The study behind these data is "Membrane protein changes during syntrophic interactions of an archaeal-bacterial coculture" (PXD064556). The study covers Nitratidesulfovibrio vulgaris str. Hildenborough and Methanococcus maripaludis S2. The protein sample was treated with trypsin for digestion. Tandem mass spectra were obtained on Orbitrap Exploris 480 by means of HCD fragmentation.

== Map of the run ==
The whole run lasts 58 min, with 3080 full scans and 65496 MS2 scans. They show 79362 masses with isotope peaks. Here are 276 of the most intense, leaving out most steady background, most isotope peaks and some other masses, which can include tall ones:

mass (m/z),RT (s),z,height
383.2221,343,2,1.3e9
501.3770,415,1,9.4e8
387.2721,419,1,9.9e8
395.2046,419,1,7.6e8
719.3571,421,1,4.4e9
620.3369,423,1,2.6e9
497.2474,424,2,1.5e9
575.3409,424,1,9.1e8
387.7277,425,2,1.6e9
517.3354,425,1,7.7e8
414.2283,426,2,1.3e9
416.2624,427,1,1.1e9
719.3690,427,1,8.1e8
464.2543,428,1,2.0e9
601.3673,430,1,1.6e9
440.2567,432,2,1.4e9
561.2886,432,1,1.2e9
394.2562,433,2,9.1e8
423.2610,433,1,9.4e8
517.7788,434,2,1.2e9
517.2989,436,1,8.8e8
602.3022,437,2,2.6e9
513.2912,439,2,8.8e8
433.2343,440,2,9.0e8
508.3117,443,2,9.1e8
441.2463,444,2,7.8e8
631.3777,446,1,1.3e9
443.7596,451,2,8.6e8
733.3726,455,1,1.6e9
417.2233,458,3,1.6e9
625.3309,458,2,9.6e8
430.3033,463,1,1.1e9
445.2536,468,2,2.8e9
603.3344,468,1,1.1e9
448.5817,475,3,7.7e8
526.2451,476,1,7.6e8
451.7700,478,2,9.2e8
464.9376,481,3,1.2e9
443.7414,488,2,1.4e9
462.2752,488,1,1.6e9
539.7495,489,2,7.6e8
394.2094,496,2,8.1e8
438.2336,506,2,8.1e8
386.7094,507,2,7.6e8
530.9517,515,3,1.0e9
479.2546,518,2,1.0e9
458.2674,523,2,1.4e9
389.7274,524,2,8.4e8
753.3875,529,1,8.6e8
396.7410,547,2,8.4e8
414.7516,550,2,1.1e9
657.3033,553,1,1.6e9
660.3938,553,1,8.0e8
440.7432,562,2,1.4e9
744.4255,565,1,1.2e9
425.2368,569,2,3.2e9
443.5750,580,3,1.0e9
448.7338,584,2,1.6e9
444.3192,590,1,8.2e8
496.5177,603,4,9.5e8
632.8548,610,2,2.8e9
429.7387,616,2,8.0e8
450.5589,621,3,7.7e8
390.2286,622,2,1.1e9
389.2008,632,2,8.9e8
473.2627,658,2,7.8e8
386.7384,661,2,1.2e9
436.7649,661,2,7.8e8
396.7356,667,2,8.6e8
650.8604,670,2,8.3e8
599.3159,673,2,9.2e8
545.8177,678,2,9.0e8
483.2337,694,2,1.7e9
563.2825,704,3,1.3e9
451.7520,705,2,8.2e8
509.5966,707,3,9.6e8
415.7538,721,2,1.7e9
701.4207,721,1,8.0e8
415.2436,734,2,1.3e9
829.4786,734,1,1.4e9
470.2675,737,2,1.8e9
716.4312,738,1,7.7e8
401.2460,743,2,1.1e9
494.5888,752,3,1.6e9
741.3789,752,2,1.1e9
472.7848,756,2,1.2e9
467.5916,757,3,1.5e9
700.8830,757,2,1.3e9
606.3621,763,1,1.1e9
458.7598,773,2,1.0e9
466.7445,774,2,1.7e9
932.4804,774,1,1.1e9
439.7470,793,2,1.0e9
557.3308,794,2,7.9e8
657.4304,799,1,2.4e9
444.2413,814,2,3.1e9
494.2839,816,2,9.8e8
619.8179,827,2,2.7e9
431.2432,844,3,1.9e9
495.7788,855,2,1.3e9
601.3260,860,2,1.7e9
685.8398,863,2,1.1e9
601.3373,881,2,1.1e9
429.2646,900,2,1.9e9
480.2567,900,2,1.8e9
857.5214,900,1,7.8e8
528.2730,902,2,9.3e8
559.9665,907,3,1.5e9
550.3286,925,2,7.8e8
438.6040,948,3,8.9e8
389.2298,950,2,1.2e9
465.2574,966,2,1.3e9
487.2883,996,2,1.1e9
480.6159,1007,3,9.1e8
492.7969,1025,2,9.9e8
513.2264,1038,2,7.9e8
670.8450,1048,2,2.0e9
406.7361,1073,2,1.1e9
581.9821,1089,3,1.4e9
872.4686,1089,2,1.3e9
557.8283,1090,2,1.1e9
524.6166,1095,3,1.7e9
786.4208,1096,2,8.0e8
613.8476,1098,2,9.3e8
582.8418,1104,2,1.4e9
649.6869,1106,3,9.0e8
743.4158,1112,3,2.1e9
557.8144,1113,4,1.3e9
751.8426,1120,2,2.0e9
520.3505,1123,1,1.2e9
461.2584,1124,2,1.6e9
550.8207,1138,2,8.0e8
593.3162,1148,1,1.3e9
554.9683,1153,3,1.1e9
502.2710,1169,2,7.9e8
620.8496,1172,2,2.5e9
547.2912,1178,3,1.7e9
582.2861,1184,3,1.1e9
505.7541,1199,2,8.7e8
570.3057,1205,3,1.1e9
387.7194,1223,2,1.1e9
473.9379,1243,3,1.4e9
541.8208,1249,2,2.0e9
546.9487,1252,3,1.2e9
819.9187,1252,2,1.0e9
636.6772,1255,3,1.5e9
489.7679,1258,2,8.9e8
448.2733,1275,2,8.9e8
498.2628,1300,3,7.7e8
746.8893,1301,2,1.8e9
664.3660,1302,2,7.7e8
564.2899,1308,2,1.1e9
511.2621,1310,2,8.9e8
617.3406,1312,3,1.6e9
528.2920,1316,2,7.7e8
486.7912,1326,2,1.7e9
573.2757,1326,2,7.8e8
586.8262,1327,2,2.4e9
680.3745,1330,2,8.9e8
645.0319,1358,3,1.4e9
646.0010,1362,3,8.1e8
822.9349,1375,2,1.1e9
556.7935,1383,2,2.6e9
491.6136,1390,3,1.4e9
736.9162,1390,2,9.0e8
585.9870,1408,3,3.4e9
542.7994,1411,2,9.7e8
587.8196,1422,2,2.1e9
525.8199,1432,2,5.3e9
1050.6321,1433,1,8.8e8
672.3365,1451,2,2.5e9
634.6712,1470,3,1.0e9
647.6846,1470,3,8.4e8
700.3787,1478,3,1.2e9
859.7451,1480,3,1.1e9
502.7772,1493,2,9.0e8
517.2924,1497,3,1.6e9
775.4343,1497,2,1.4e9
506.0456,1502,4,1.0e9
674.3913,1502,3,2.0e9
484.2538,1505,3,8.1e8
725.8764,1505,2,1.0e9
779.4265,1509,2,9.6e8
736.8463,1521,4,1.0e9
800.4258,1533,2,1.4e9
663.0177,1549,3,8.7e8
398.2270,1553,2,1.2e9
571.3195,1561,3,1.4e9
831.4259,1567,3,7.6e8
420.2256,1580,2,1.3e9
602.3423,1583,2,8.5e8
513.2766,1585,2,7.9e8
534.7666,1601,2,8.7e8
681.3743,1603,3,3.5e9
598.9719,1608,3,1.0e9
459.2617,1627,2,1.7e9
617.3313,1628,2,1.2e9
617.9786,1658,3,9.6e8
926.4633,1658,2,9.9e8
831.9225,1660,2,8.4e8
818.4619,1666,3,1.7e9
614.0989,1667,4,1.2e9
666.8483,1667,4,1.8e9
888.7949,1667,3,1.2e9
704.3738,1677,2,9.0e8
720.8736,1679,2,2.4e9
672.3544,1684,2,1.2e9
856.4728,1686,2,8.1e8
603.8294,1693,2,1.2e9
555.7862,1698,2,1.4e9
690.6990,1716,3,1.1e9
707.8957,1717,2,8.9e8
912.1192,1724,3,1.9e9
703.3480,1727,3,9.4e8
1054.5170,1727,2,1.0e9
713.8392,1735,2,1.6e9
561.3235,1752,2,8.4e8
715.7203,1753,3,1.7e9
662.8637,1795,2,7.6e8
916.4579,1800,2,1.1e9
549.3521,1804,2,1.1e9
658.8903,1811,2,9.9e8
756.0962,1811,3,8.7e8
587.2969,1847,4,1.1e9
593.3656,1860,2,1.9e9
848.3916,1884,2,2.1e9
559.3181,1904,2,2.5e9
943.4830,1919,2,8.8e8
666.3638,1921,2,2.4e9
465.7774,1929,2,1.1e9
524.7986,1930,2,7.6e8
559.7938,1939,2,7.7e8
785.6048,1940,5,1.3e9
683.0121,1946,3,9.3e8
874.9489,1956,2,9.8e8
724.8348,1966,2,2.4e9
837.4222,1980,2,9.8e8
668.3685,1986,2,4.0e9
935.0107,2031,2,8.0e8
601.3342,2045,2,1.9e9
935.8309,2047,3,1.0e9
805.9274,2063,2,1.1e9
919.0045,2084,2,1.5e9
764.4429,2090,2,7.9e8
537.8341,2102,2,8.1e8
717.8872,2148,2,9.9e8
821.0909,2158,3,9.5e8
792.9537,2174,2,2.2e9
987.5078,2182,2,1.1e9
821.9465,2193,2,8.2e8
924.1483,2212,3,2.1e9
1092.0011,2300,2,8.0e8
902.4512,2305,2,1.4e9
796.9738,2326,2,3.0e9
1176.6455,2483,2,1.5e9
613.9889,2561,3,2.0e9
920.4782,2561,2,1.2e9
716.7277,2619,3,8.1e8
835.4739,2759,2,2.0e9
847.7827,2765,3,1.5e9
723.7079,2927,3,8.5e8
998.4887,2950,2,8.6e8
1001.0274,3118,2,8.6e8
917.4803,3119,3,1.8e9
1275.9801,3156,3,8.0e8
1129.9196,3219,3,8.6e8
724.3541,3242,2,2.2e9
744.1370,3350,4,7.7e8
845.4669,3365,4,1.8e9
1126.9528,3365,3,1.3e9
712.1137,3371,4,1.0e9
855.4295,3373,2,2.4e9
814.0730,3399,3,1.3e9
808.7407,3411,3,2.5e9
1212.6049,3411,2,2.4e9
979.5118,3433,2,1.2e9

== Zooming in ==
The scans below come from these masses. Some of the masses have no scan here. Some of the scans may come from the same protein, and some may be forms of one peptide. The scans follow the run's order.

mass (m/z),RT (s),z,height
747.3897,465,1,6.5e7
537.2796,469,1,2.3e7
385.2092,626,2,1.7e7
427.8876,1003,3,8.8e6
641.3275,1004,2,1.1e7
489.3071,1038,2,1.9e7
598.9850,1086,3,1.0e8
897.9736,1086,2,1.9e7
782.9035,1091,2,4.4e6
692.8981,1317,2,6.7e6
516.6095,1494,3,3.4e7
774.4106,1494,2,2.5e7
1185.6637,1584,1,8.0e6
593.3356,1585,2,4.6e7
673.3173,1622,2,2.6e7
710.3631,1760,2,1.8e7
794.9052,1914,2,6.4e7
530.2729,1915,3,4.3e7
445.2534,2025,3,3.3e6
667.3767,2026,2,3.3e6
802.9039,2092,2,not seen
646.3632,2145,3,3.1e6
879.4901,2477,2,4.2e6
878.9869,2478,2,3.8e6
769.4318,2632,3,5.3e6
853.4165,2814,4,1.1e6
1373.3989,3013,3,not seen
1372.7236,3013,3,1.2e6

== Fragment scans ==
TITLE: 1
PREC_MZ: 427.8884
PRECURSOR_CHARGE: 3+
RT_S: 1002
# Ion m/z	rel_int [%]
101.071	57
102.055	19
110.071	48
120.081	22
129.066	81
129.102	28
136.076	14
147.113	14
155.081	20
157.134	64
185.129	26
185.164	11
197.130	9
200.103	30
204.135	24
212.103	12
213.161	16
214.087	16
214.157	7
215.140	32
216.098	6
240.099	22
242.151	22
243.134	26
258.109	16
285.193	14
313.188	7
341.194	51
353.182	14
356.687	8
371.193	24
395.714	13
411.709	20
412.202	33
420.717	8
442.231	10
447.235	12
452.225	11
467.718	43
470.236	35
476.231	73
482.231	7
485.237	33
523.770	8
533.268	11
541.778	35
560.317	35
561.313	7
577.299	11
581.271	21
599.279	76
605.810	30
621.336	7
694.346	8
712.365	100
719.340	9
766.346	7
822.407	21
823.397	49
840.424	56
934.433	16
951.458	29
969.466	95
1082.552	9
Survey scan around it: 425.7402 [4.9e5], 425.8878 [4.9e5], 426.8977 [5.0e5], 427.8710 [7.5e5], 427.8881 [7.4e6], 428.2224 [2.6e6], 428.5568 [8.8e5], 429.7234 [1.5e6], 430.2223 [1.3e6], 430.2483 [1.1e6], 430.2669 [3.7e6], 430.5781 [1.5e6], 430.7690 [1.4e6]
What each peak is:
ion	m/z
y1 +K	147.113
y2 +G	204.135
y3 +H	341.194
y4 +E	470.236
y5 +E	599.279
y6 +L	712.365
y6^2+	356.687
y7 +Q	840.424
y7^2+	420.717
y8 +E	969.466
y8^2+	485.237
y9 +I	1082.552
y9^2+	541.778
y10^2+ +A	577.299
y11^2+ +G	605.810
b2 +AG	129.066
b3 +A	200.103
b4 +I	313.188
b5 +E	442.231
y1-18	129.102
y4-18	452.225
y5-18	581.271
y7-18	822.407
y7-17	823.397
y7-18^2+	411.709
y7-17^2+	412.202
y8-18	951.458
y8-18^2+	476.231
y9-17^2+	533.268
a2	101.071
a4	285.193
AI-28 internal	157.134
AI internal	185.129
QL-28 internal	214.157
IE-28 internal	215.140
EQ-18 internal	240.099
QL internal	242.151
IE internal	243.134
EQ internal	258.109
IEQ-18 internal	353.182
IEQ internal	371.193
immonium E	102.055
immonium H	110.071
Leading candidate: AGAIEQLEEHGK 99%

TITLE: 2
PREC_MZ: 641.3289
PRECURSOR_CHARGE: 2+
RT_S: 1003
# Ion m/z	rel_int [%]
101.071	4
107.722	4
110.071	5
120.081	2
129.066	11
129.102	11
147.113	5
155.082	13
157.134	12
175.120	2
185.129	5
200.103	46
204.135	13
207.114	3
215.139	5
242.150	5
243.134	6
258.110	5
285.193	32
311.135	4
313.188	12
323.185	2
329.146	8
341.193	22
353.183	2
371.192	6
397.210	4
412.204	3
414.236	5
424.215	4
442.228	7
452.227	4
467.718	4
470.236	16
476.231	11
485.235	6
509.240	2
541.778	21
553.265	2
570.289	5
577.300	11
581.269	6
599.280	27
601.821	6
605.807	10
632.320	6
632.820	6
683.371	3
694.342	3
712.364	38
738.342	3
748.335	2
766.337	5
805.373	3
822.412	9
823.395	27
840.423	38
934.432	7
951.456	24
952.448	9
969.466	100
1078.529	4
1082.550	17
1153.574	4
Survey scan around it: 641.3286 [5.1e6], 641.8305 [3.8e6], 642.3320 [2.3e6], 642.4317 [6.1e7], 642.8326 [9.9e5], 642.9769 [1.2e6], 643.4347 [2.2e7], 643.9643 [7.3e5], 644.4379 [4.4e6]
Same neutral mass as scan 1, at another charge and at about the same time. The peaks in common include that scan's y6, y7, y8, y8^2+, y9, y9^2+, y10^2+ and y11^2+.
What each peak is:
ion	m/z
y1 +K	147.113
y2 +G	204.135
y3 +H	341.193
y4 +E	470.236
y5 +E	599.280
y6 +L	712.364
y7 +Q	840.423
y8 +E	969.466
y8^2+	485.235
y9 +I	1082.550
y9^2+	541.778
y10^2+ +A	577.300
y11^2+ +G	605.807
b2 +AG	129.066
b3 +A	200.103
b4 +I	313.188
b5 +E	442.228
b6 +Q	570.289
b7 +L	683.371
y1-18	129.102
y3-18	323.185
y4-18	452.227
y5-18	581.269
y7-18	822.412
y7-17	823.395
y7-17^2+	412.204
y8-18	951.456
y8-18^2+	476.231
b6-17	553.265
a2	101.071
a4	285.193
a5	414.236
prec-18^2+	632.320
prec-17^2+	632.820
AI-28 internal	157.134
AI internal	185.129
IE-28 internal	215.139
QL internal	242.150
IE internal	243.134
EQ internal	258.110
IEQ-18 internal	353.183
IEQ internal	371.192
LEEH internal	509.240
immonium H	110.071
Leading candidate: AGAIEQLEEHGK 99%

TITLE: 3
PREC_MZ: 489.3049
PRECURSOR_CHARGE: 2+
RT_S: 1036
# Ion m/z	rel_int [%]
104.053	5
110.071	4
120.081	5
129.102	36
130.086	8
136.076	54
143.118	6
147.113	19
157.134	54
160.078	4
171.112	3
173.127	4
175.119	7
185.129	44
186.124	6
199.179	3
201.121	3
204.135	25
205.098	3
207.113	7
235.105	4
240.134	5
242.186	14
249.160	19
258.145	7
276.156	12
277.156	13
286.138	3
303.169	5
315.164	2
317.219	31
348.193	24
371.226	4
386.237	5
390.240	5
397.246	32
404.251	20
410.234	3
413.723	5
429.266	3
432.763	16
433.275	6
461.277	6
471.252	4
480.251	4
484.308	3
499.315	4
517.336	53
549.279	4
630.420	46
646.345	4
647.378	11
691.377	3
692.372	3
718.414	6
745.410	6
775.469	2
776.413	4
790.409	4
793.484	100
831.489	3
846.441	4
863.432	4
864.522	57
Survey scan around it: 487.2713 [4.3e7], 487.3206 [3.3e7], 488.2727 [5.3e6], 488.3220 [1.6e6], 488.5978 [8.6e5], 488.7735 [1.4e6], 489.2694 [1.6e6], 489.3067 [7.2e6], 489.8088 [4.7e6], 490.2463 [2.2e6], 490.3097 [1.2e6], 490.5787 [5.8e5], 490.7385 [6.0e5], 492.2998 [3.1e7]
What each peak is:
ion	m/z
y1 +K	147.113
y2 +E	276.156
y3 +K	404.251
y4 +L	517.336
y5 +I	630.420
y6 +Y	793.484
y6^2+	397.246
y7 +A	864.522
y7^2+	432.763
b2 +LA	185.129
b3 +Y	348.193
b4 +I	461.277
y1-18	129.102
y1-17	130.086
y2-18	258.145
y3-18	386.237
y6-18	775.469
a2	157.134
LK internal	242.186
YI-28 internal	249.160
YI internal	277.156
YIL internal	390.240
immonium Y	136.076
Leading candidate: LAYILKEK 99%

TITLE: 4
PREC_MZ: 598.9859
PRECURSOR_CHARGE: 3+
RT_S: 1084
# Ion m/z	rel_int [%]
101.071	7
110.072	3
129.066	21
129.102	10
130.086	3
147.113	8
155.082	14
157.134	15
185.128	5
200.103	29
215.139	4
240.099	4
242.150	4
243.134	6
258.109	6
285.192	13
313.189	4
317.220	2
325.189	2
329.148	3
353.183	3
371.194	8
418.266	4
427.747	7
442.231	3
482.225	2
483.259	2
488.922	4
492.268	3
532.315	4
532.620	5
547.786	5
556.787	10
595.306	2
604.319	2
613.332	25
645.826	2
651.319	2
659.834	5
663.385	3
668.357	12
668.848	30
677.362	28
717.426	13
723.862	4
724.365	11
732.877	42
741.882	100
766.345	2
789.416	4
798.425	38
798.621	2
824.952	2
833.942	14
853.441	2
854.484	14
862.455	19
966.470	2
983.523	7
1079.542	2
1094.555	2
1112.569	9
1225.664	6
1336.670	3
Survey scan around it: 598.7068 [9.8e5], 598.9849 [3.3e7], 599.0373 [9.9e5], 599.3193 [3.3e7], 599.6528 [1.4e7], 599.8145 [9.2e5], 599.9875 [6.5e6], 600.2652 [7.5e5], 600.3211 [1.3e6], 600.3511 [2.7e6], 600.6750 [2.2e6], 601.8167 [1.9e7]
Against scan 1, the neutral mass is about 513.29 Da heavier. Recurring here: that scan's b2, b3, b4, b5 and y1. Moved by the same mass: scan 1's y2 to 717.426 (y7 here), y3 to 854.484 (y8 here), y4 to 983.523 (y9 here), y5 to 1112.569 (y10 here), y6 to 1225.664 (y11 here).
What each peak is:
ion	m/z
y1 +K	147.113
y3 +GI	317.220
y4 +T	418.266
y5 +N	532.315
y7 +GK	717.426
y8 +H	854.484
y8^2+	427.747
y9 +E	983.523
y9^2+	492.268
y10 +E	1112.569
y10^2+	556.787
y11 +L	1225.664
y11^2+	613.332
y12^2+ +Q	677.362
y13^2+ +E	741.882
y14^2+ +I	798.425
y14^3+	532.620
y15^2+ +A	833.942
y16^2+ +G	862.455
b2 +AG	129.066
b3 +A	200.103
b4 +I	313.189
b5 +E	442.231
y1-18	129.102
y1-17	130.086
y9-18^2+	483.259
y10-18	1094.555
y10-18^2+	547.786
y11-18^2+	604.319
y12-18^2+	668.357
y12-17^2+	668.848
y13-18^2+	732.877
y14-18^2+	789.416
y16-18^2+	853.441
a2	101.071
a4	285.192
AI-28 internal	157.134
AI internal	185.128
IE-28 internal	215.139
EQ-18 internal	240.099
QL internal	242.150
IE internal	243.134
EQ internal	258.109
IEQ-18 internal	353.183
IEQ internal	371.194
immonium H	110.072
Leading candidate: AGAIEQLEEHGKNTGIK 99%

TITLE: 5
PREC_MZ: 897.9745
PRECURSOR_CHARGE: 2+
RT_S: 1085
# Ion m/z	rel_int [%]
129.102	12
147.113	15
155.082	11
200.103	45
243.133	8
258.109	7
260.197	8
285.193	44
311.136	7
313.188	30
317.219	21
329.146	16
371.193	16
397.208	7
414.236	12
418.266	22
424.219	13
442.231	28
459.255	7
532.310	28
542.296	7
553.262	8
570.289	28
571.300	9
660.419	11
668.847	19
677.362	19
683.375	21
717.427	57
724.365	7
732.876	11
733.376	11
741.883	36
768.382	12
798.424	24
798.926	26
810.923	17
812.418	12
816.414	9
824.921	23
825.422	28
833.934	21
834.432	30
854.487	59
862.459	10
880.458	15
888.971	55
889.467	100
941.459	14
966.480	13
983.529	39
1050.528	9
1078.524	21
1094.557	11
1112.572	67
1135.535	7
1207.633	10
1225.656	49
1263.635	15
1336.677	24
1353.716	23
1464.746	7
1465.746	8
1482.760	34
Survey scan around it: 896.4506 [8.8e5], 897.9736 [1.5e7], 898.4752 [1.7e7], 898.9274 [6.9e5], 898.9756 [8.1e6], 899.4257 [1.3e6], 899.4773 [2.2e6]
Same neutral mass as scan 4, at another charge and at about the same time. The peaks in common include scan 4's y8, y9, y10, y11, y12^2+, y13^2+, y14^2+ and y16^2+.
What each peak is:
ion	m/z
y1 +K	147.113
y2 +I	260.197
y3 +G	317.219
y4 +T	418.266
y5 +N	532.310
y7 +GK	717.427
y8 +H	854.487
y9 +E	983.529
y10 +E	1112.572
y11 +L	1225.656
y12 +Q	1353.716
y12^2+	677.362
y13 +E	1482.760
y13^2+	741.883
y14^2+ +I	798.424
y16^2+ +GA	862.459
b3 +AGA	200.103
b4 +I	313.188
b5 +E	442.231
b6 +Q	570.289
b7 +L	683.375
b8 +E	812.418
b9 +E	941.459
b10 +H	1078.524
b11 +G	1135.535
b12 +K	1263.635
b15^2+ +NTG	768.382
b16^2+ +I	824.921
y1-18	129.102
y10-18	1094.557
y12-17	1336.677
y12-17^2+	668.847
y13-18	1464.746
y13-18^2+	732.876
y13-17^2+	733.376
b5-18	424.219
b6-17	553.262
b16-17^2+	816.414
a4	285.193
a5	414.236
a6	542.296
a10	1050.528
prec-18^2+	888.971
prec-17^2+	889.467
IE internal	243.133
EQ internal	258.109
IEQ internal	371.193
y14^2+ isotope	798.926
b16^2+ isotope	825.422
y13-18 isotope	1465.746
Leading candidate: AGAIEQLEEHGKNTGIK 99%

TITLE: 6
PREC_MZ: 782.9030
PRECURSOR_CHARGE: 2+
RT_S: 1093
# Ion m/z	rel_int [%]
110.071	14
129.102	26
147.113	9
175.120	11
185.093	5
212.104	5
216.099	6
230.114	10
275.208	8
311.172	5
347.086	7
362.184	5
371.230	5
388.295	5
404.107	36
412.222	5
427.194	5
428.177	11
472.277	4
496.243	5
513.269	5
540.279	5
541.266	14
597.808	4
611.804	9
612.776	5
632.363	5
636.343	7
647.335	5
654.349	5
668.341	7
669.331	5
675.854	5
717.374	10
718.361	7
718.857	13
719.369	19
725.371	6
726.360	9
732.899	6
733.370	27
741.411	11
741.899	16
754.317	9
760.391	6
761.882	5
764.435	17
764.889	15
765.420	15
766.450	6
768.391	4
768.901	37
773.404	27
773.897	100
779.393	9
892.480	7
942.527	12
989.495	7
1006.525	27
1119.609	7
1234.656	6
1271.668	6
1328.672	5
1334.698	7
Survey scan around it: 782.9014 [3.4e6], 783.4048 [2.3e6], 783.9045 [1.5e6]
What each peak is:
ion	m/z
y1 +K	147.113
y2 +K	275.208
y3 +I	388.295
y5 +DE	632.363
y6 +M[+15.9949]	779.393
y7 +L	892.480
y8 +N	1006.525
y9 +I	1119.609
y11 +TN	1334.698
b2 +QT	230.114
y1-18	129.102
y8-64	942.527
y8-17	989.495
b2-18	212.104
b4-18	427.194
b4-17	428.177
b5-18	540.279
b5-17	541.266
b7-17	768.391
prec-18^2+	773.404
prec-17^2+	773.897
EIK internal	371.230
Leading candidate: QTTNINLM[+15.9949]DEIKK via the M+1 peak 85%

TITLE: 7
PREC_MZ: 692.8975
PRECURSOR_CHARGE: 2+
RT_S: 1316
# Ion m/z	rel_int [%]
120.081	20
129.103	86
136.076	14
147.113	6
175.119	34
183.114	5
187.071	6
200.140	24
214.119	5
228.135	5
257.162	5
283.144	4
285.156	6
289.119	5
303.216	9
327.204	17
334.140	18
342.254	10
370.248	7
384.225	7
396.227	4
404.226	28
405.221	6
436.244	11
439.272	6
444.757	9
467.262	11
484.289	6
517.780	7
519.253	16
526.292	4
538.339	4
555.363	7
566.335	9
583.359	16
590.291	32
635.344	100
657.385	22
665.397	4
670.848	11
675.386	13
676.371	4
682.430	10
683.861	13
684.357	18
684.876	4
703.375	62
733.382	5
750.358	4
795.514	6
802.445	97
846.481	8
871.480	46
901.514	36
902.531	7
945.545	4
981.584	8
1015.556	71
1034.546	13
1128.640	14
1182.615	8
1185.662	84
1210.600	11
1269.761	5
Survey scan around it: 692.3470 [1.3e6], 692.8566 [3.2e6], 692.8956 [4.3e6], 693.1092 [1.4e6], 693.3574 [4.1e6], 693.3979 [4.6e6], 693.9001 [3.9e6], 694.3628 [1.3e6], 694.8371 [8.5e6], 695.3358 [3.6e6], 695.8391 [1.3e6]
What each peak is:
ion	m/z
y1 +R	175.119
y4 +TAG	404.226
y5 +D	519.253
y6 +A	590.291
y7 +L	703.375
y8 +V	802.445
y9 +V	901.514
y10 +N	1015.556
y11 +L	1128.640
y12 +G	1185.662
y13^2+ +K	657.385
b2 +AK	200.140
b3 +G	257.162
b4 +L	370.248
b5 +N	484.289
b6 +V	583.359
b7 +V	682.430
b8 +L	795.514
b10 +AD	981.584
b2-17	183.114
b5-17	467.262
b6-17	566.335
b7-17	665.397
a6	555.363
AD internal	187.071
NV internal	214.119
LN internal	228.135
GLN internal	285.156
LNV internal	327.204
GLNV internal	384.225
Leading candidate: AKGLNVVLADTAGR 90%

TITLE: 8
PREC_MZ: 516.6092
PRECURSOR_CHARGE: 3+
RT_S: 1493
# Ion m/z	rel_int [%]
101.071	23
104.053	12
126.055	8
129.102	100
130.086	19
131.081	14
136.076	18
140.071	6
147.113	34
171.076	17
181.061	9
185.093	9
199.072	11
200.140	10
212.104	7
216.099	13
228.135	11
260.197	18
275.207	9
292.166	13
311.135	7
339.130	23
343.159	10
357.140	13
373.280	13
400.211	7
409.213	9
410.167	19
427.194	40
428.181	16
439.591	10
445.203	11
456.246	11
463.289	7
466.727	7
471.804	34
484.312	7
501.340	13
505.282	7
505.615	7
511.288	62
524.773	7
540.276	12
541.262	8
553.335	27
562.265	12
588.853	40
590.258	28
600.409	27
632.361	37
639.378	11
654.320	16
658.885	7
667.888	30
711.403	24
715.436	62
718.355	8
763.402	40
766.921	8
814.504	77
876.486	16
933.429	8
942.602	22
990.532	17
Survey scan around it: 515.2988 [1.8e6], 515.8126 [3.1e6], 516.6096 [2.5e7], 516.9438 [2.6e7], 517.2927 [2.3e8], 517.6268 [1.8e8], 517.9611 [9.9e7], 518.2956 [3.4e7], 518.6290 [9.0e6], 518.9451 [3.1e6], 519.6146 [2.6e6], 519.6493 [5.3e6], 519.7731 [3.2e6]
What each peak is:
ion	m/z
y1 +K	147.113
y2 +K	275.207
y5 +DEI	632.361
y6 +M	763.402
y7 +L	876.486
y8 +N	990.532
b4	445.203
y1-18	129.102
y1-17	130.086
b2-18	212.104
b4-18	427.194
b4-17	428.181
b5-18	540.276
b5-17	541.262
b6-18	654.320
a1	101.071
immonium M	104.053
Leading candidate: QTTNINLMDEIKK 99%
Apparently also in the isolation window: QSGTAYKVDVQLLK, charge 3, m/z 517.29; its peaks: b2 216.099, y2 260.197, y3 373.280, y4 501.340, y5 600.409, y6 715.436, y7 814.504, y8 942.602

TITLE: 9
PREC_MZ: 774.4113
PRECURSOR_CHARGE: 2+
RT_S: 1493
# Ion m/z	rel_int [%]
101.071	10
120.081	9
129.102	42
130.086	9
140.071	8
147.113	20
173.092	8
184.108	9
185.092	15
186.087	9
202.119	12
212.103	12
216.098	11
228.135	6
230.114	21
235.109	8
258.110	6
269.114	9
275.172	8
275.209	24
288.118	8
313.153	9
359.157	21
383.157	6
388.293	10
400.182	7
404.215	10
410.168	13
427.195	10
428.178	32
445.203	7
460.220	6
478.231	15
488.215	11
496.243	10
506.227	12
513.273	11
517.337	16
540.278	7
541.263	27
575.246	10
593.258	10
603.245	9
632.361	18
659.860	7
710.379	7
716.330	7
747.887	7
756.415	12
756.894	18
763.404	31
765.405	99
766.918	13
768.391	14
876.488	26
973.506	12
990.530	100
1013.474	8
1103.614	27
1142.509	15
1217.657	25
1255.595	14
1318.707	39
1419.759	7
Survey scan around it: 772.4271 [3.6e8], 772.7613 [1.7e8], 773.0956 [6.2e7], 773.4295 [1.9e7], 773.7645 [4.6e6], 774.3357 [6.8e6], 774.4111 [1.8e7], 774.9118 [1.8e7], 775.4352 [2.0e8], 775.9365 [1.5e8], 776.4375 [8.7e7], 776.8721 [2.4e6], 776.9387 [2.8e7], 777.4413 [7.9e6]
Same neutral mass as scan 8, at another charge and at about the same time. Recurring here: that scan's b4, y1, y2, y5, y6, y7 and y8.
What each peak is:
ion	m/z
y1 +K	147.113
y2 +K	275.209
y3 +I	388.293
y4 +E	517.337
y5 +D	632.361
y6 +M	763.404
y7 +L	876.488
y8 +N	990.530
y9 +I	1103.614
y10 +N	1217.657
y11 +T	1318.707
y11^2+	659.860
y12 +T	1419.759
y12^2+	710.379
b2 +QT	230.114
b4 +TN	445.203
y1-18	129.102
y1-17	130.086
y8-17	973.506
b2-18	212.103
b3-18	313.153
b4-18	427.195
b4-17	428.178
b5-18	540.278
b5-17	541.263
b7-17	768.391
b9-18	1013.474
b10-18	1142.509
b11-18	1255.595
a1	101.071
a2	202.119
prec-18^2+	765.405
TN internal	216.098
NI internal	228.135
Leading candidate: QTTNINLMDEIKK 99%

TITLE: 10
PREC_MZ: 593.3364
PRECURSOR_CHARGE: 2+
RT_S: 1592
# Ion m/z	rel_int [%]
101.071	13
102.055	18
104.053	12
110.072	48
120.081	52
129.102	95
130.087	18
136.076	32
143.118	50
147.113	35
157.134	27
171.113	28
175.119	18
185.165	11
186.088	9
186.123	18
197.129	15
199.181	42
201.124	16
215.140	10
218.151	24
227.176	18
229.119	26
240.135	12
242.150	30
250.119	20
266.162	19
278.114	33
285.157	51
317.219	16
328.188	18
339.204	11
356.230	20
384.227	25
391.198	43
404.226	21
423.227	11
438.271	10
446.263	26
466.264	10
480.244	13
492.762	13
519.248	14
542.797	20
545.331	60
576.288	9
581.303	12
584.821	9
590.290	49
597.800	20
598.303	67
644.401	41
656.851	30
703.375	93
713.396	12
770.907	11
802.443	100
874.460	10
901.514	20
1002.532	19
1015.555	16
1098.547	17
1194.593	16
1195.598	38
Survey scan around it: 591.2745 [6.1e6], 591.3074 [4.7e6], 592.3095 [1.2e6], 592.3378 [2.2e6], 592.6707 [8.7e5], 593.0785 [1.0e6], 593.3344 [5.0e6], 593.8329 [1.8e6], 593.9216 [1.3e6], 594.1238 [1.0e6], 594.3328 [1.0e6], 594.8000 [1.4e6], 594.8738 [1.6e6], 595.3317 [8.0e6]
Relative to scan 7, the neutral mass is about 199.12 Da lighter. Shared peaks include scan 7's y1, y4, y5, y6, y7, y8, y9 and y10. Shifted by that mass: that scan's b6 to 384.227 (b4 here).
What each peak is:
ion	m/z
y1 +R	175.119
y4 +TAG	404.226
y5 +D	519.248
y6 +A	590.290
y7 +L	703.375
y8 +V	802.443
y9 +V	901.514
y10 +N	1015.555
b2 +GL	171.113
b3 +N	285.157
b4 +V	384.227
b5-17	466.264
a2	143.118
a4	356.230
prec-17^2+	584.821
Leading candidate: GLNVVLADTAGR 99%

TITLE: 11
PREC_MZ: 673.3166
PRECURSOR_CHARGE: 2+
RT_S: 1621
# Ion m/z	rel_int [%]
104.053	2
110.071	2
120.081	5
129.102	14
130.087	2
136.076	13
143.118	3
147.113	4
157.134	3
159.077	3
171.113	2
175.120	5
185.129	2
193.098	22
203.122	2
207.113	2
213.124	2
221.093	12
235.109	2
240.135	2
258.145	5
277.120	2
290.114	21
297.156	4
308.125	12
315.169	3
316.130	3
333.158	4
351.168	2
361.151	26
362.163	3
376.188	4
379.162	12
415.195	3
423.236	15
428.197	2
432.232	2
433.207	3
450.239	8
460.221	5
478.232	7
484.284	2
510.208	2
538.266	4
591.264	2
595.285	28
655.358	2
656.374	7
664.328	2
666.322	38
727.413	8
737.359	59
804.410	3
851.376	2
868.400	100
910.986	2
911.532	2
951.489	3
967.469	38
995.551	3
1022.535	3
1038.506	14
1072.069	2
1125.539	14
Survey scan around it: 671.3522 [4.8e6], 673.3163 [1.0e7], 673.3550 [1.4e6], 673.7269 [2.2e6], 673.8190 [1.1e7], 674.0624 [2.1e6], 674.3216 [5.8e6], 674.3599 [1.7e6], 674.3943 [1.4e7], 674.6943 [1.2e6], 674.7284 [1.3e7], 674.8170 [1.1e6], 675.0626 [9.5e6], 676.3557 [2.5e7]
What each peak is:
ion	m/z
y1 +R	175.120
y3 +TF	423.236
y4 +D	538.266
y5 +G	595.285
y6 +A	666.322
y7 +A	737.359
y8 +M	868.400
y9 +V	967.469
y10 +A	1038.506
y11 +S	1125.539
b2 +GY	221.093
b3 +S	308.125
b4 +A	379.162
b5 +V	478.232
y8-17	851.376
b3-18	290.114
b4-18	361.151
b5-18	460.221
b6-18	591.264
a2	193.098
a4	351.168
a5	450.239
AV-28 internal	143.118
SA internal	159.077
AV internal	171.113
SAV-18 internal	240.135
SAV internal	258.145
immonium M	104.053
immonium F	120.081
immonium Y	136.076
Leading candidate: GYSAVMAAGDTFR 99%
Apparently also in the isolation window: LAPVNTKVDGIAIAGVAQGPK, charge 3, m/z 673.73; its peaks: y1 147.113, b2 185.129, y7 656.374, y8 727.413, y10 911.532, b10 995.551

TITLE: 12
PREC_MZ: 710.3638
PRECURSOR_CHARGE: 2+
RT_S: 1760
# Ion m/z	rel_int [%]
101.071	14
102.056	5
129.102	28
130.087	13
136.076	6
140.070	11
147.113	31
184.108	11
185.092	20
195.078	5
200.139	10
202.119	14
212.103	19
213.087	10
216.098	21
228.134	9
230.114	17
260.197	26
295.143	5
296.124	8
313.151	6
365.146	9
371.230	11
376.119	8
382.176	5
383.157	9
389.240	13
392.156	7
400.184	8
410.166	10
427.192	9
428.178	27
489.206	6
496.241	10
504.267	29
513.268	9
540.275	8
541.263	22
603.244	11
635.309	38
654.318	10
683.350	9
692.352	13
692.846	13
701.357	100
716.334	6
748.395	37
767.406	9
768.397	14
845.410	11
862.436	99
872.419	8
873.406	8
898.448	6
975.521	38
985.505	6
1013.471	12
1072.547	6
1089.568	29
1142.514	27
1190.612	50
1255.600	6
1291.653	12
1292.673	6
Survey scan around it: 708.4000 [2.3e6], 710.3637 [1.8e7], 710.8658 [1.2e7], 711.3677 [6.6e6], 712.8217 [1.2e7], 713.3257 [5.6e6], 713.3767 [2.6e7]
Relative to scan 8, this peptide measures about 128.09 Da lighter. The peaks in common include that scan's y1. Moved by the same mass: that scan's y5 to 504.267 (y4 here), y6 to 635.309 (y5 here), y7 to 748.395 (y6 here), y8 to 862.436 (y7 here).
What each peak is:
ion	m/z
y1 +K	147.113
y2 +I	260.197
y3 +E	389.240
y4 +D	504.267
y5 +M	635.309
y6 +L	748.395
y7 +N	862.436
y8 +I	975.521
y9 +N	1089.568
y10 +T	1190.612
y11 +T	1291.653
b2 +QT	230.114
y1-18	129.102
y1-17	130.087
y3-18	371.230
y7-17	845.410
y9-17	1072.547
b2-18	212.103
b2-17	213.087
b3-18	313.151
b4-18	427.192
b4-17	428.178
b5-18	540.275
b5-17	541.263
b6-18	654.318
b7-18	767.406
b7-17	768.397
b8-18	898.448
b9-18	1013.471
b10-18	1142.514
b11-18	1255.600
a1	101.071
a2	202.119
prec-18^2+	701.357
NI-28 internal	200.139
TN internal	216.098
NI internal	228.134
MDE internal	376.119
LMDE internal	489.206
immonium E	102.056
Leading candidate: QTTNINLMDEIK 99%

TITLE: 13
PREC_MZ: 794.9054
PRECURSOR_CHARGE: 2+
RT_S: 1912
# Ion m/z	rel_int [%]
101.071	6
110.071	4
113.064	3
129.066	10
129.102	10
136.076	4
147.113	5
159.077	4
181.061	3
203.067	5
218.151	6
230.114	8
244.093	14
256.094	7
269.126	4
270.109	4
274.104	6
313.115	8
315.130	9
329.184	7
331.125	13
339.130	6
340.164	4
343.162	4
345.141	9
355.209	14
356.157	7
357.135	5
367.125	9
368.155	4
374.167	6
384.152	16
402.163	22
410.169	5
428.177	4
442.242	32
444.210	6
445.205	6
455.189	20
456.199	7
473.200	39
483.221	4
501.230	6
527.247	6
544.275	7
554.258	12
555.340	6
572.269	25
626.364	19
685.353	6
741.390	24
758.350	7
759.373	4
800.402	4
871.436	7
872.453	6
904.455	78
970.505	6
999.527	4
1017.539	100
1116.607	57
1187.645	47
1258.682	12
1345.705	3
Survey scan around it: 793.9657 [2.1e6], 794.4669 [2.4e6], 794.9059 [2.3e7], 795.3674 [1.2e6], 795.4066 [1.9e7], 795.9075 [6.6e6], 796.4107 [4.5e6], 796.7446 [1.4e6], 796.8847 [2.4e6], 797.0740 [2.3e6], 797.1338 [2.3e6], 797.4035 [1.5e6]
What each peak is:
ion	m/z
y1 +K	147.113
y2 +A	218.151
y3 +H	355.209
y4 +S	442.242
y6 +AI	626.364
y7 +D	741.390
y8 +Y	904.455
y9 +I	1017.539
y10 +V	1116.607
y11 +A	1187.645
y12 +A	1258.682
y13 +S	1345.705
b2 +GA	129.066
b3 +D	244.093
b4 +S	331.125
b5 +A	402.163
b6 +A	473.200
b7 +V	572.269
b8 +I	685.353
y1-18	129.102
y9-18	999.527
b4-18	313.115
b5-18	384.152
b6-18	455.189
b7-18	554.258
a2	101.071
a5	374.167
a6	445.205
a7	544.275
SA internal	159.077
DS internal	203.067
SAA internal	230.114
ADS-18 internal	256.094
ADS internal	274.104
SAAV internal	329.184
ADSA internal	345.141
immonium H	110.071
immonium Y	136.076
Leading candidate: GADSAAVIYDAISHAK 99%

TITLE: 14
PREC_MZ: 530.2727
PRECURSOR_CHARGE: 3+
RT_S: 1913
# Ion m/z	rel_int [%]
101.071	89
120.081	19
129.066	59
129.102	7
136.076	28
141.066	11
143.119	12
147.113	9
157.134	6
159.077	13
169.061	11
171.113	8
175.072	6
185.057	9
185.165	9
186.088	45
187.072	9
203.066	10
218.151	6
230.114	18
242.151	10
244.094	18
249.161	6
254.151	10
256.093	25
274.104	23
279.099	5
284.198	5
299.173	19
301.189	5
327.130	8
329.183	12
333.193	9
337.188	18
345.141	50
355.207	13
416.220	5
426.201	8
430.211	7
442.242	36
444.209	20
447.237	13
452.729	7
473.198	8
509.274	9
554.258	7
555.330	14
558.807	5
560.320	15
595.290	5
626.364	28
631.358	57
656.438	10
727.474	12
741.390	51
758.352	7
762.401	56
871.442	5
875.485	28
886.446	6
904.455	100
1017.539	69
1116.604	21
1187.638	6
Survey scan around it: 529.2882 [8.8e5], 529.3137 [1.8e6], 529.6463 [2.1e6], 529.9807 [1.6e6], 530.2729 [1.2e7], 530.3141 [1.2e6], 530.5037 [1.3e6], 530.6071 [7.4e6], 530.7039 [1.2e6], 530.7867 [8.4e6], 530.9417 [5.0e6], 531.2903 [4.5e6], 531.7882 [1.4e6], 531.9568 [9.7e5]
The same neutral mass as scan 13, at another charge and at about the same time. Recurring here: that scan's y3, y4, y6, y7, y8, y9, y10 and y11.
What each peak is:
ion	m/z
y1 +K	147.113
y2 +A	218.151
y3 +H	355.207
y4 +S	442.242
y5 +I	555.330
y6 +A	626.364
y7 +D	741.390
y8 +Y	904.455
y8^2+	452.729
y9 +I	1017.539
y9^2+	509.274
y10 +V	1116.604
y10^2+	558.807
y11 +A	1187.638
b2 +GA	129.066
b3 +D	244.094
b6 +SAA	473.198
y1-18	129.102
y8-18	886.446
b7-18	554.258
a2	101.071
SA-18 internal	141.066
AV-28 internal	143.119
SA internal	159.077
AV internal	171.113
DS-28 internal	175.072
DS-18 internal	185.057
AD internal	187.072
DS internal	203.066
SAA internal	230.114
AAV internal	242.151
ADS-18 internal	256.093
ADS internal	274.104
YD internal	279.099
AVI internal	284.198
SAAV internal	329.183
ADSA internal	345.141
immonium Y	136.076
Leading candidate: GADSAAVIYDAISHAK 99%

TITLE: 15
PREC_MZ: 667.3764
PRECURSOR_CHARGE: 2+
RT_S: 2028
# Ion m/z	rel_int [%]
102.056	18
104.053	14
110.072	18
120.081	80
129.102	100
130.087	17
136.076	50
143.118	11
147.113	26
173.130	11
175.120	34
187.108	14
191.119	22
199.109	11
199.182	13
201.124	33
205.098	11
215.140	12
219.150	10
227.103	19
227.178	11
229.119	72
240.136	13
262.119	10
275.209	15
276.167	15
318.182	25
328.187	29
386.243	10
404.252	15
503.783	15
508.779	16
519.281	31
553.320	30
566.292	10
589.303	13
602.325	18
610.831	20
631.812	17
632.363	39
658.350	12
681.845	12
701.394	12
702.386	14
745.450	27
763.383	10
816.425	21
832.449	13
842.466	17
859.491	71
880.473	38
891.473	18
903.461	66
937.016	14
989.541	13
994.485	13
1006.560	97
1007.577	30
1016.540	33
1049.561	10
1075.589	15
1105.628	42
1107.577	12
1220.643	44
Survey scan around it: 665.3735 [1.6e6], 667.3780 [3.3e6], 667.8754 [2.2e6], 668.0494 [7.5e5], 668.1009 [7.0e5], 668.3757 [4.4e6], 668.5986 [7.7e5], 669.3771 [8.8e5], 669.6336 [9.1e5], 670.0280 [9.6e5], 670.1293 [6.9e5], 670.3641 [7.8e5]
What each peak is:
ion	m/z
y1 +K	147.113
y2 +K	275.209
y3 +E	404.252
y4 +D	519.281
y5 +I	632.363
y6 +L	745.450
y7 +N	859.491
y8 +F	1006.560
y8^2+	503.783
y9 +V	1105.628
y9^2+	553.320
y10^2+ +D	610.831
b2 +ID	229.119
b3 +V	328.187
b5 +FN	589.303
b6 +L	702.386
y1-18	129.102
y1-17	130.087
y3-18	386.243
y7-17	842.466
y8-17	989.541
a2	201.124
LI-28 internal	199.182
LI internal	227.178
FN internal	262.119
immonium E	102.056
immonium F	120.081
Leading candidate: IDVFNLIDEKK 99%

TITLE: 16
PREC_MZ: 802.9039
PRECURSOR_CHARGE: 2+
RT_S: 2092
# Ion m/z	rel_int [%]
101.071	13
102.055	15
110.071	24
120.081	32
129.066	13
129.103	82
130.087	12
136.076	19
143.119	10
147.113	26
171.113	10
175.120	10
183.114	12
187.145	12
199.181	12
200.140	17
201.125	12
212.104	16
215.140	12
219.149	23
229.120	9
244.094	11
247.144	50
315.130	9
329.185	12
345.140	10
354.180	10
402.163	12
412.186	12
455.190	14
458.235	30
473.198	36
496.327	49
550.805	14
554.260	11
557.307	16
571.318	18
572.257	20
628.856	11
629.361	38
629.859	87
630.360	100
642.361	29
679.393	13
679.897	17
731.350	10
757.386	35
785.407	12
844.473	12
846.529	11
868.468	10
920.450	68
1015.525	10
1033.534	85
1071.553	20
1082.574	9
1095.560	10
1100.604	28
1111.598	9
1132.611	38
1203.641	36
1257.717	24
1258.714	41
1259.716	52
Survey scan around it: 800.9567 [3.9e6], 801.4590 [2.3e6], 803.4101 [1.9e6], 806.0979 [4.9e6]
Relative to scan 14, the neutral mass is about 16.00 Da heavier. Recurring here: scan 14's b2, b3, b6 and y1. Shifted by that mass: that scan's y4 to 458.235, y5 to 571.318, y6 to 642.361, y7 to 757.386, y8 to 920.450.
What each peak is:
ion	m/z
y1 +K	147.113
y4 +SH[+15.9949]A	458.235
y5 +I	571.318
y6 +A	642.361
y7 +D	757.386
y8 +Y	920.450
y9 +I	1033.534
y10 +V	1132.611
y11 +A	1203.641
b2 +GA	129.066
b3 +D	244.094
b5 +SA	402.163
b6 +A	473.198
y1-18	129.103
y1-17	130.087
y2-18	200.140
y2-17	201.125
y3-17	354.180
y9-18	1015.525
b6-18	455.190
b7-18	554.260
a2	101.071
SAAV internal	329.185
ADSA internal	345.140
immonium H	110.071
immonium Y	136.076
Leading candidate: GADSAAVIYDAISH[+15.9949]AK 75%

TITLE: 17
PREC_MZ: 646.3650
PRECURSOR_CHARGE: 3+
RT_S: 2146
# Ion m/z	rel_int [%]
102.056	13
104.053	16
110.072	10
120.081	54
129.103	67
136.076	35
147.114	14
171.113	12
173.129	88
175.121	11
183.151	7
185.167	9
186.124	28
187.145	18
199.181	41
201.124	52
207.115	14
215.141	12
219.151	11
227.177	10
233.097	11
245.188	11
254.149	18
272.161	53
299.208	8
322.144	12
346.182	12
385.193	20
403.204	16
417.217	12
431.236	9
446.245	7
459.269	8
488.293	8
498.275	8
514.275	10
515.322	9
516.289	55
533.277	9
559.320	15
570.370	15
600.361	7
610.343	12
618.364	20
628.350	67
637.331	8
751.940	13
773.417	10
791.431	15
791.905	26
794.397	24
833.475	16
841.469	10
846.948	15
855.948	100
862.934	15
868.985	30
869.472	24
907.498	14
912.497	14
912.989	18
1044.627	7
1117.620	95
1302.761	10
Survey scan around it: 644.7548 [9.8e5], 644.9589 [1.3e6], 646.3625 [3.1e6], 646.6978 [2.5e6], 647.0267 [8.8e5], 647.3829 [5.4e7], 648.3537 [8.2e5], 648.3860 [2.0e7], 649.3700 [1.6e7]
What each peak is:
ion	m/z
y1 +R	175.121
y4 +VGQ	459.269
y5 +G	516.289
y7 +FM	794.397
y8 +L	907.498
y10 +PI	1117.620
y10^2+	559.320
y12 +GK	1302.761
y14^2+ +SI	751.940
y15^2+ +Y	833.475
y16^2+ +A	868.985
b2 +SI	201.124
b3 +A	272.161
b3-18	254.149
b4-18	417.217
a2	173.129
IG internal	171.113
GK internal	186.124
IL-28 internal	199.181
IL internal	227.177
IGK internal	299.208
AYS internal	322.144
immonium M	104.053
immonium F	120.081
immonium Y	136.076
Leading candidate: SIAYSIGKPILFMGVGQR 99%

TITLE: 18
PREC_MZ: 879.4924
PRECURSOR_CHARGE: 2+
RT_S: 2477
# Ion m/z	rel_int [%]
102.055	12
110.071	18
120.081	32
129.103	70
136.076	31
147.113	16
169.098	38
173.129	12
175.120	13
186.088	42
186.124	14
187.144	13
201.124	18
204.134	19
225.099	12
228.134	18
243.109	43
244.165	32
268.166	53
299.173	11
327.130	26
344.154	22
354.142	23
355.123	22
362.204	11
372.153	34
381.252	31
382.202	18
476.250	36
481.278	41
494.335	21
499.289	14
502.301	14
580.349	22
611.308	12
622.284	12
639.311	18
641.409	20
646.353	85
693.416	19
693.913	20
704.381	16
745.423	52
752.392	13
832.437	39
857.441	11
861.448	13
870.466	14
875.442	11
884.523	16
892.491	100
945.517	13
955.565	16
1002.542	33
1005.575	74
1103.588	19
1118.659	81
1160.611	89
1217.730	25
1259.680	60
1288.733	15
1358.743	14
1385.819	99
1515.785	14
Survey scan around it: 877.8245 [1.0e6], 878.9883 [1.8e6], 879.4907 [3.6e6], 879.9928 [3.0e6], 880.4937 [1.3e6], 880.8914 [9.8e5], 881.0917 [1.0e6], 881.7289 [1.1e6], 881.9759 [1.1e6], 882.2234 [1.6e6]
What each peak is:
ion	m/z
y1 +K	147.113
y2 +G	204.134
y4 +GT	362.204
y5 +N	476.250
y7 +GI	646.353
y8 +V	745.423
y9 +F	892.491
y10 +L	1005.575
y11 +L	1118.659
y12 +V	1217.730
y14 +PA	1385.819
y14^2+	693.416
b2 +AN	186.088
b3 +G	243.109
b4 +E	372.153
b7 +PAV	639.311
b8 +L	752.392
y1-18	129.103
y2-18	186.124
b3-18	225.099
b4-18	354.142
b4-17	355.123
b7-17	622.284
a4	344.154
prec-17^2+	870.466
PA internal	169.098
IN internal	228.134
PAV internal	268.166
PAVL internal	381.252
PAVLL internal	494.335
immonium E	102.055
immonium F	120.081
y14^2+ isotope	693.913
Leading candidate: ANGEPAVLLFVGINGTGK via the M+1 peak 99%

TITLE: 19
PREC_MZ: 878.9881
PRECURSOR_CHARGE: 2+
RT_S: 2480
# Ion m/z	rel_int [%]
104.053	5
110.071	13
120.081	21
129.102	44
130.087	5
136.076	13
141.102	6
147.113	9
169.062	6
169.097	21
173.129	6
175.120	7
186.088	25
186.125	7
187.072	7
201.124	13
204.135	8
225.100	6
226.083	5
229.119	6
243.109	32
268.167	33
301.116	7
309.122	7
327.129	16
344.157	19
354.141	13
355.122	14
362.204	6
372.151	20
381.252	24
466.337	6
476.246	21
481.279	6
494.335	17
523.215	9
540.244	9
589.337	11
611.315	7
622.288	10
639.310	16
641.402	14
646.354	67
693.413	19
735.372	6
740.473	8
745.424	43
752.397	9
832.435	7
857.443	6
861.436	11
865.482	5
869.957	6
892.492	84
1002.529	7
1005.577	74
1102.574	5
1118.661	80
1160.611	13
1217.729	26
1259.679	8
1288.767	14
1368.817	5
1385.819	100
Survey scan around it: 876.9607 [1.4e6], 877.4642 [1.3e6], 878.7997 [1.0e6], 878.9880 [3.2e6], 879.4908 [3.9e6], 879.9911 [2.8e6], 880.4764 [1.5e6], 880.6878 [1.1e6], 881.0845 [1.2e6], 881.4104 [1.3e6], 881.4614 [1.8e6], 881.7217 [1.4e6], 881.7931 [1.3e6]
What each peak is:
ion	m/z
y1 +K	147.113
y2 +G	204.135
y4 +GT	362.204
y5 +N	476.246
y6 +I	589.337
y7 +G	646.354
y8 +V	745.424
y9 +F	892.492
y10 +L	1005.577
y11 +L	1118.661
y12 +V	1217.729
y13 +A	1288.767
y14 +P	1385.819
y14^2+	693.413
b2 +AN	186.088
b3 +G	243.109
b4 +E	372.151
b6 +PA	540.244
b7 +V	639.310
b8 +L	752.397
b9 +L	865.482
y1-18	129.102
y1-17	130.087
y2-18	186.125
b2-17	169.062
b3-18	225.100
b3-17	226.083
b4-18	354.141
b4-17	355.122
b6-17	523.215
b7-17	622.288
b8-17	735.372
a4	344.157
a7	611.315
PA-28 internal	141.102
PA internal	169.097
GE internal	187.072
PAV internal	268.167
NGE internal	301.116
PAVL internal	381.252
PAVLL internal	494.335
PAVLLF internal	641.402
immonium F	120.081
Leading candidate: ANGEPAVLLFVGINGTGK 99%

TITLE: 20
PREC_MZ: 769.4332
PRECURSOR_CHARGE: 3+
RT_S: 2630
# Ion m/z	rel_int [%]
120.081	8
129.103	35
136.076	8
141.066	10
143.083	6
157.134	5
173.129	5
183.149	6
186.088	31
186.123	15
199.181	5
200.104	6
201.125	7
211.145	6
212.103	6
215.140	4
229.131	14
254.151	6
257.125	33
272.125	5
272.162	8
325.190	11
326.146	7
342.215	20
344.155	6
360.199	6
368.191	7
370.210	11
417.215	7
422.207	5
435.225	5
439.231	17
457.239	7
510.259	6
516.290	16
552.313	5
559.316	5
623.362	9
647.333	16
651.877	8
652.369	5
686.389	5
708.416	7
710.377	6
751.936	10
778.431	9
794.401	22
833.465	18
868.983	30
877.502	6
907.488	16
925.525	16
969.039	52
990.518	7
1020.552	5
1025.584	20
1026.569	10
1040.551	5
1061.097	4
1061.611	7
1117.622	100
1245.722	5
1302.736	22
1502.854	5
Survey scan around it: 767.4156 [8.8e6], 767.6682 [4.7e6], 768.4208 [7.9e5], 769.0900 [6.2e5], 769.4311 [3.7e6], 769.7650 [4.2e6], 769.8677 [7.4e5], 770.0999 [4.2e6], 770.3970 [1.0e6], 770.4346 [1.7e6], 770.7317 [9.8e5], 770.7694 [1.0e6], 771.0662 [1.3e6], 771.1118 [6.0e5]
Compared with scan 17, the neutral mass is about 369.20 Da heavier. Recurring here: that scan's y7, y8, y10, y10^2+, y12, y14^2+, y15^2+ and y16^2+.
What each peak is:
ion	m/z
y3 +GQR	360.199
y5 +GV	516.290
y6 +M	647.333
y7 +F	794.401
y8 +L	907.488
y10 +PI	1117.622
y10^2+	559.316
y11 +K	1245.722
y11^2+	623.362
y12 +G	1302.736
y12^2+	651.877
y13^2+ +I	708.416
y14 +S	1502.854
y14^2+	751.936
y15^2+ +Y	833.465
y16^2+ +A	868.983
y17^2+ +I	925.525
y18^2+ +S	969.039
y19^2+ +L	1025.584
y20^2+ +A	1061.097
b3 +GGA	186.088
b4 +A	257.125
b5 +L	370.210
b6 +S	457.239
b6-18	439.231
b7-18	552.313
a4	229.131
a5	342.215
AA internal	143.083
LS-28 internal	173.129
PI-28 internal	183.149
GK internal	186.123
GAA internal	200.104
LS internal	201.125
PI internal	211.145
ALS-18 internal	254.151
ALS internal	272.162
SIAY internal	435.225
immonium F	120.081
immonium Y	136.076
Leading candidate: GGAALSIAYSIGKPILFMGVGQR 99%

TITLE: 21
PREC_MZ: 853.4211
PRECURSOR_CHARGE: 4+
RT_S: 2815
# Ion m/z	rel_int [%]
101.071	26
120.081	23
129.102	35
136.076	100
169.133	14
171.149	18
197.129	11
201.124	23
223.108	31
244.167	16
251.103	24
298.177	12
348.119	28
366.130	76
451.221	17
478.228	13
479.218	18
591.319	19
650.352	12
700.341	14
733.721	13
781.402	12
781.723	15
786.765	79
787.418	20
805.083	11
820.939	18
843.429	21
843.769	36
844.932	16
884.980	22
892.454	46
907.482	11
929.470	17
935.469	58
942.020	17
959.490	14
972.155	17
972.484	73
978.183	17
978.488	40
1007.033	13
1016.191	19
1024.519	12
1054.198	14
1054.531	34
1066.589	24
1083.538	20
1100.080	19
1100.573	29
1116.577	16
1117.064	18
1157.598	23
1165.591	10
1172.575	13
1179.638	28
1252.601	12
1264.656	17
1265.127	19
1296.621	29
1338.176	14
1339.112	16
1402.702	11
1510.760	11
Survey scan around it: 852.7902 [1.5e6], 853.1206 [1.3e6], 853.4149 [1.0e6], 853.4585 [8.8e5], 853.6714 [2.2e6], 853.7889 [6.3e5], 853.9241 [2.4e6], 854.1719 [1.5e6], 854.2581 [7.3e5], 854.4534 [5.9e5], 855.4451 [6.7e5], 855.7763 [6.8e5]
What each peak is:
ion	m/z
y4	478.228
y5 +L	591.319
y8 +STK	907.482
y10 +EE	1165.591
y11 +S	1252.601
y12^2+ +F	700.341
y14^2+ +KL	820.939
y15^2+ +K	884.980
y17^2+ +MI	1007.033
y18^2+ +W	1100.080
y18^3+	733.721
y19^2+ +D	1157.598
y20^3+ +V	805.083
y21^2+ +D	1264.656
y21^3+	843.429
y22^2+ +F	1338.176
y22^3+	892.454
y23^2+ +E	1402.702
y23^3+	935.469
y26^3+ +DLQ	1054.198
b2 +YS	251.103
b3 +D	366.130
b4 +L	479.218
b24^3+	978.488
b25^2+ +S	1510.760
b3-18	348.119
a2	223.108
a4	451.221
LS internal	201.124
immonium Q	101.071
immonium F	120.081
immonium Y	136.076
y21^3+ isotope	843.769
y26^3+ isotope	1054.531
y18^2+ isotope	1100.573
Leading candidate: YSDLQEFDVDWMIKKLFSEESTKLSSER 99%

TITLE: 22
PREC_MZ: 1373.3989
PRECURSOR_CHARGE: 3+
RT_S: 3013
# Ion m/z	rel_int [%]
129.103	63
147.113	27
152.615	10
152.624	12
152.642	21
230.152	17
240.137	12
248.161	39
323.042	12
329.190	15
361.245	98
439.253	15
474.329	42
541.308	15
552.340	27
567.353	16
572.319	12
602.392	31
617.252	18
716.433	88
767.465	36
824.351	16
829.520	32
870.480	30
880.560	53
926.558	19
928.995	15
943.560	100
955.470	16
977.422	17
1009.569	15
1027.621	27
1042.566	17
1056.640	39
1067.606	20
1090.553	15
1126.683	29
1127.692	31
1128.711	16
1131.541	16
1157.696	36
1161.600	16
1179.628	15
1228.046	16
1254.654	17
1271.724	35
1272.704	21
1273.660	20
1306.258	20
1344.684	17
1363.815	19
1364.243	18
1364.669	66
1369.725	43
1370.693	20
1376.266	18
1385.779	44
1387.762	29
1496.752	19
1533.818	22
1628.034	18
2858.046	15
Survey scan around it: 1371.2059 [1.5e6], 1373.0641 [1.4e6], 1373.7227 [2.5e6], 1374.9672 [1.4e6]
What each peak is:
ion	m/z
y1 +K	147.113
y2 +T	248.161
y3 +L	361.245
y4 +I	474.329
y6 +GA	602.392
y7 +N	716.433
y8 +I	829.520
y9 +N	943.560
y10 +I	1056.640
y11 +T	1157.696
y12 +N	1271.724
b5	541.308
b7 +LI	767.465
b8 +I	880.560
b9 +F	1027.621
b10 +V	1126.683
b13 +GDS	1385.779
y1-18	129.103
y2-18	230.152
PDLI internal	439.253
PDLII internal	552.340
b10 isotope	1127.692
Leading candidate: VTKPDLIIFVGDSLAGNDAISQAEEFNNTININGAILTK via the M+2 peak 60%; or VTKPDLIIFVGDSLAGN[+0.9840]DAISQAEEFNNTININGAILTK via the M+1 peak 15%; or VTKPDLIIFVGDSLAGNDAISQAEEFNN[+0.9840]TININGAILTK via the M+1 peak 10%; or VTKPDLIIFVGDSLAGNDAISQAEEFN[+0.9840]NTININGAILTK via the M+1 peak 5%
Deamidation and a 13C precursor both add about 1 Da.

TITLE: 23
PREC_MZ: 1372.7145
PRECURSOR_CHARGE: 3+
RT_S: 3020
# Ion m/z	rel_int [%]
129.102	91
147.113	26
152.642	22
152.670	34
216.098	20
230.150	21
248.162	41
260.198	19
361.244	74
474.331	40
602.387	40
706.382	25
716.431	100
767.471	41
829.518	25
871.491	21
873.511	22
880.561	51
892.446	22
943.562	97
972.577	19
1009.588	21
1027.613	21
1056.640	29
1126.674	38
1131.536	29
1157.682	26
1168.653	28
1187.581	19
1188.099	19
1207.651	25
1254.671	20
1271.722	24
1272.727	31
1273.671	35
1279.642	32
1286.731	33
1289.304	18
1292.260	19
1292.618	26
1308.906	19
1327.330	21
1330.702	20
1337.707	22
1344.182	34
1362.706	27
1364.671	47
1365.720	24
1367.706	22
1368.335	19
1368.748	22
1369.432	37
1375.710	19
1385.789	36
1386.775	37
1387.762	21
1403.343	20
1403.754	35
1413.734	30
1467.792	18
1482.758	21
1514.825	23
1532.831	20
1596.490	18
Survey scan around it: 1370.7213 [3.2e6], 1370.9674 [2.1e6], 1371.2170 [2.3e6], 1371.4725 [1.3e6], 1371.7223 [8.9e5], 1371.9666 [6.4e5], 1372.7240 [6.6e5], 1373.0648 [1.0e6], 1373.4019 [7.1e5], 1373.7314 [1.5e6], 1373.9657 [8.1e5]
What each peak is:
ion	m/z
y1 +K	147.113
y2 +T	248.162
y3 +L	361.244
y4 +I	474.331
y6 +GA	602.387
y7 +N	716.431
y8 +I	829.518
y9 +N	943.562
y10 +I	1056.640
y11 +T	1157.682
y12 +N	1271.722
y14 +FN	1532.831
b7	767.471
b8 +I	880.561
b9 +F	1027.613
b10 +V	1126.674
b13 +GDS	1385.789
y1-18	129.102
y2-18	230.150
y14-18	1514.825
b13-17	1368.748
SQ internal	216.098
y12 isotope	1272.727
Leading candidate: VTKPDLIIFVGDSLAGNDAISQAEEFNNTININGAILTK 90%

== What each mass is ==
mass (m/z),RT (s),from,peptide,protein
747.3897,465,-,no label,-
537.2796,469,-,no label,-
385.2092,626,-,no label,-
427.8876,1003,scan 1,AGAIEQLEEHGK,ftsY
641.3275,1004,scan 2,AGAIEQLEEHGK,ftsY
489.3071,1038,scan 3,LAYILKEK,ftsY
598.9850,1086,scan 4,AGAIEQLEEHGKNTGIK,ftsY
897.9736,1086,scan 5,AGAIEQLEEHGKNTGIK,ftsY
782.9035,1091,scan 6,QTTNINLM[+15.9949]DEIKK via the M+1 peak,ftsY
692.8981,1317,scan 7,AKGLNVVLADTAGR,ftsY
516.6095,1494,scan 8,QTTNINLMDEIKK,ftsY
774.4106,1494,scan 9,QTTNINLMDEIKK,ftsY
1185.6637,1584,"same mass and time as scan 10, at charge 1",GLNVVLADTAGR,ftsY
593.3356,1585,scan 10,GLNVVLADTAGR,ftsY
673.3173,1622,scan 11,GYSAVMAAGDTFR,ftsY
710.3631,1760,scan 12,QTTNINLMDEIK,ftsY
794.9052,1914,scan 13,GADSAAVIYDAISHAK,ftsY
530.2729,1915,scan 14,GADSAAVIYDAISHAK,ftsY
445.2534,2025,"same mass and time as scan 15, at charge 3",IDVFNLIDEKK,ftsY
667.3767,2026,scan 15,IDVFNLIDEKK,ftsY
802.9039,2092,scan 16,GADSAAVIYDAISH[+15.9949]AK (uncertain),"ftsY, if the peptide is right"
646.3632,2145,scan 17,SIAYSIGKPILFMGVGQR,ftsY
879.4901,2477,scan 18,ANGEPAVLLFVGINGTGK via the M+1 peak,ftsY
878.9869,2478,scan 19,ANGEPAVLLFVGINGTGK,ftsY
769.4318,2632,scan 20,GGAALSIAYSIGKPILFMGVGQR,ftsY
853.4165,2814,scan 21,YSDLQEFDVDWMIKKLFSEESTKLSSER,ftsY
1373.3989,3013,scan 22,VTKPDLIIFVGDSLAGNDAISQAEEFNNTININGAILTK via the M+2 peak (uncertain),ftsY
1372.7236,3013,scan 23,VTKPDLIIFVGDSLAGNDAISQAEEFNNTININGAILTK,ftsY

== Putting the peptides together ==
- Scans 1, 2, 3, 4, 5, 6, 7, 8, 9, 10, 11, 12, 13, 14, 15, 17, 18, 19, 20, 21, 22 and 23: 15 peptides of Signal recognition particle receptor FtsY (ftsY, Q6LZE6). These scans cover residues 161-189, 196-233, 240-282, 286-324 and 331-381 of its 383 residues. Scan 16 may belong here too.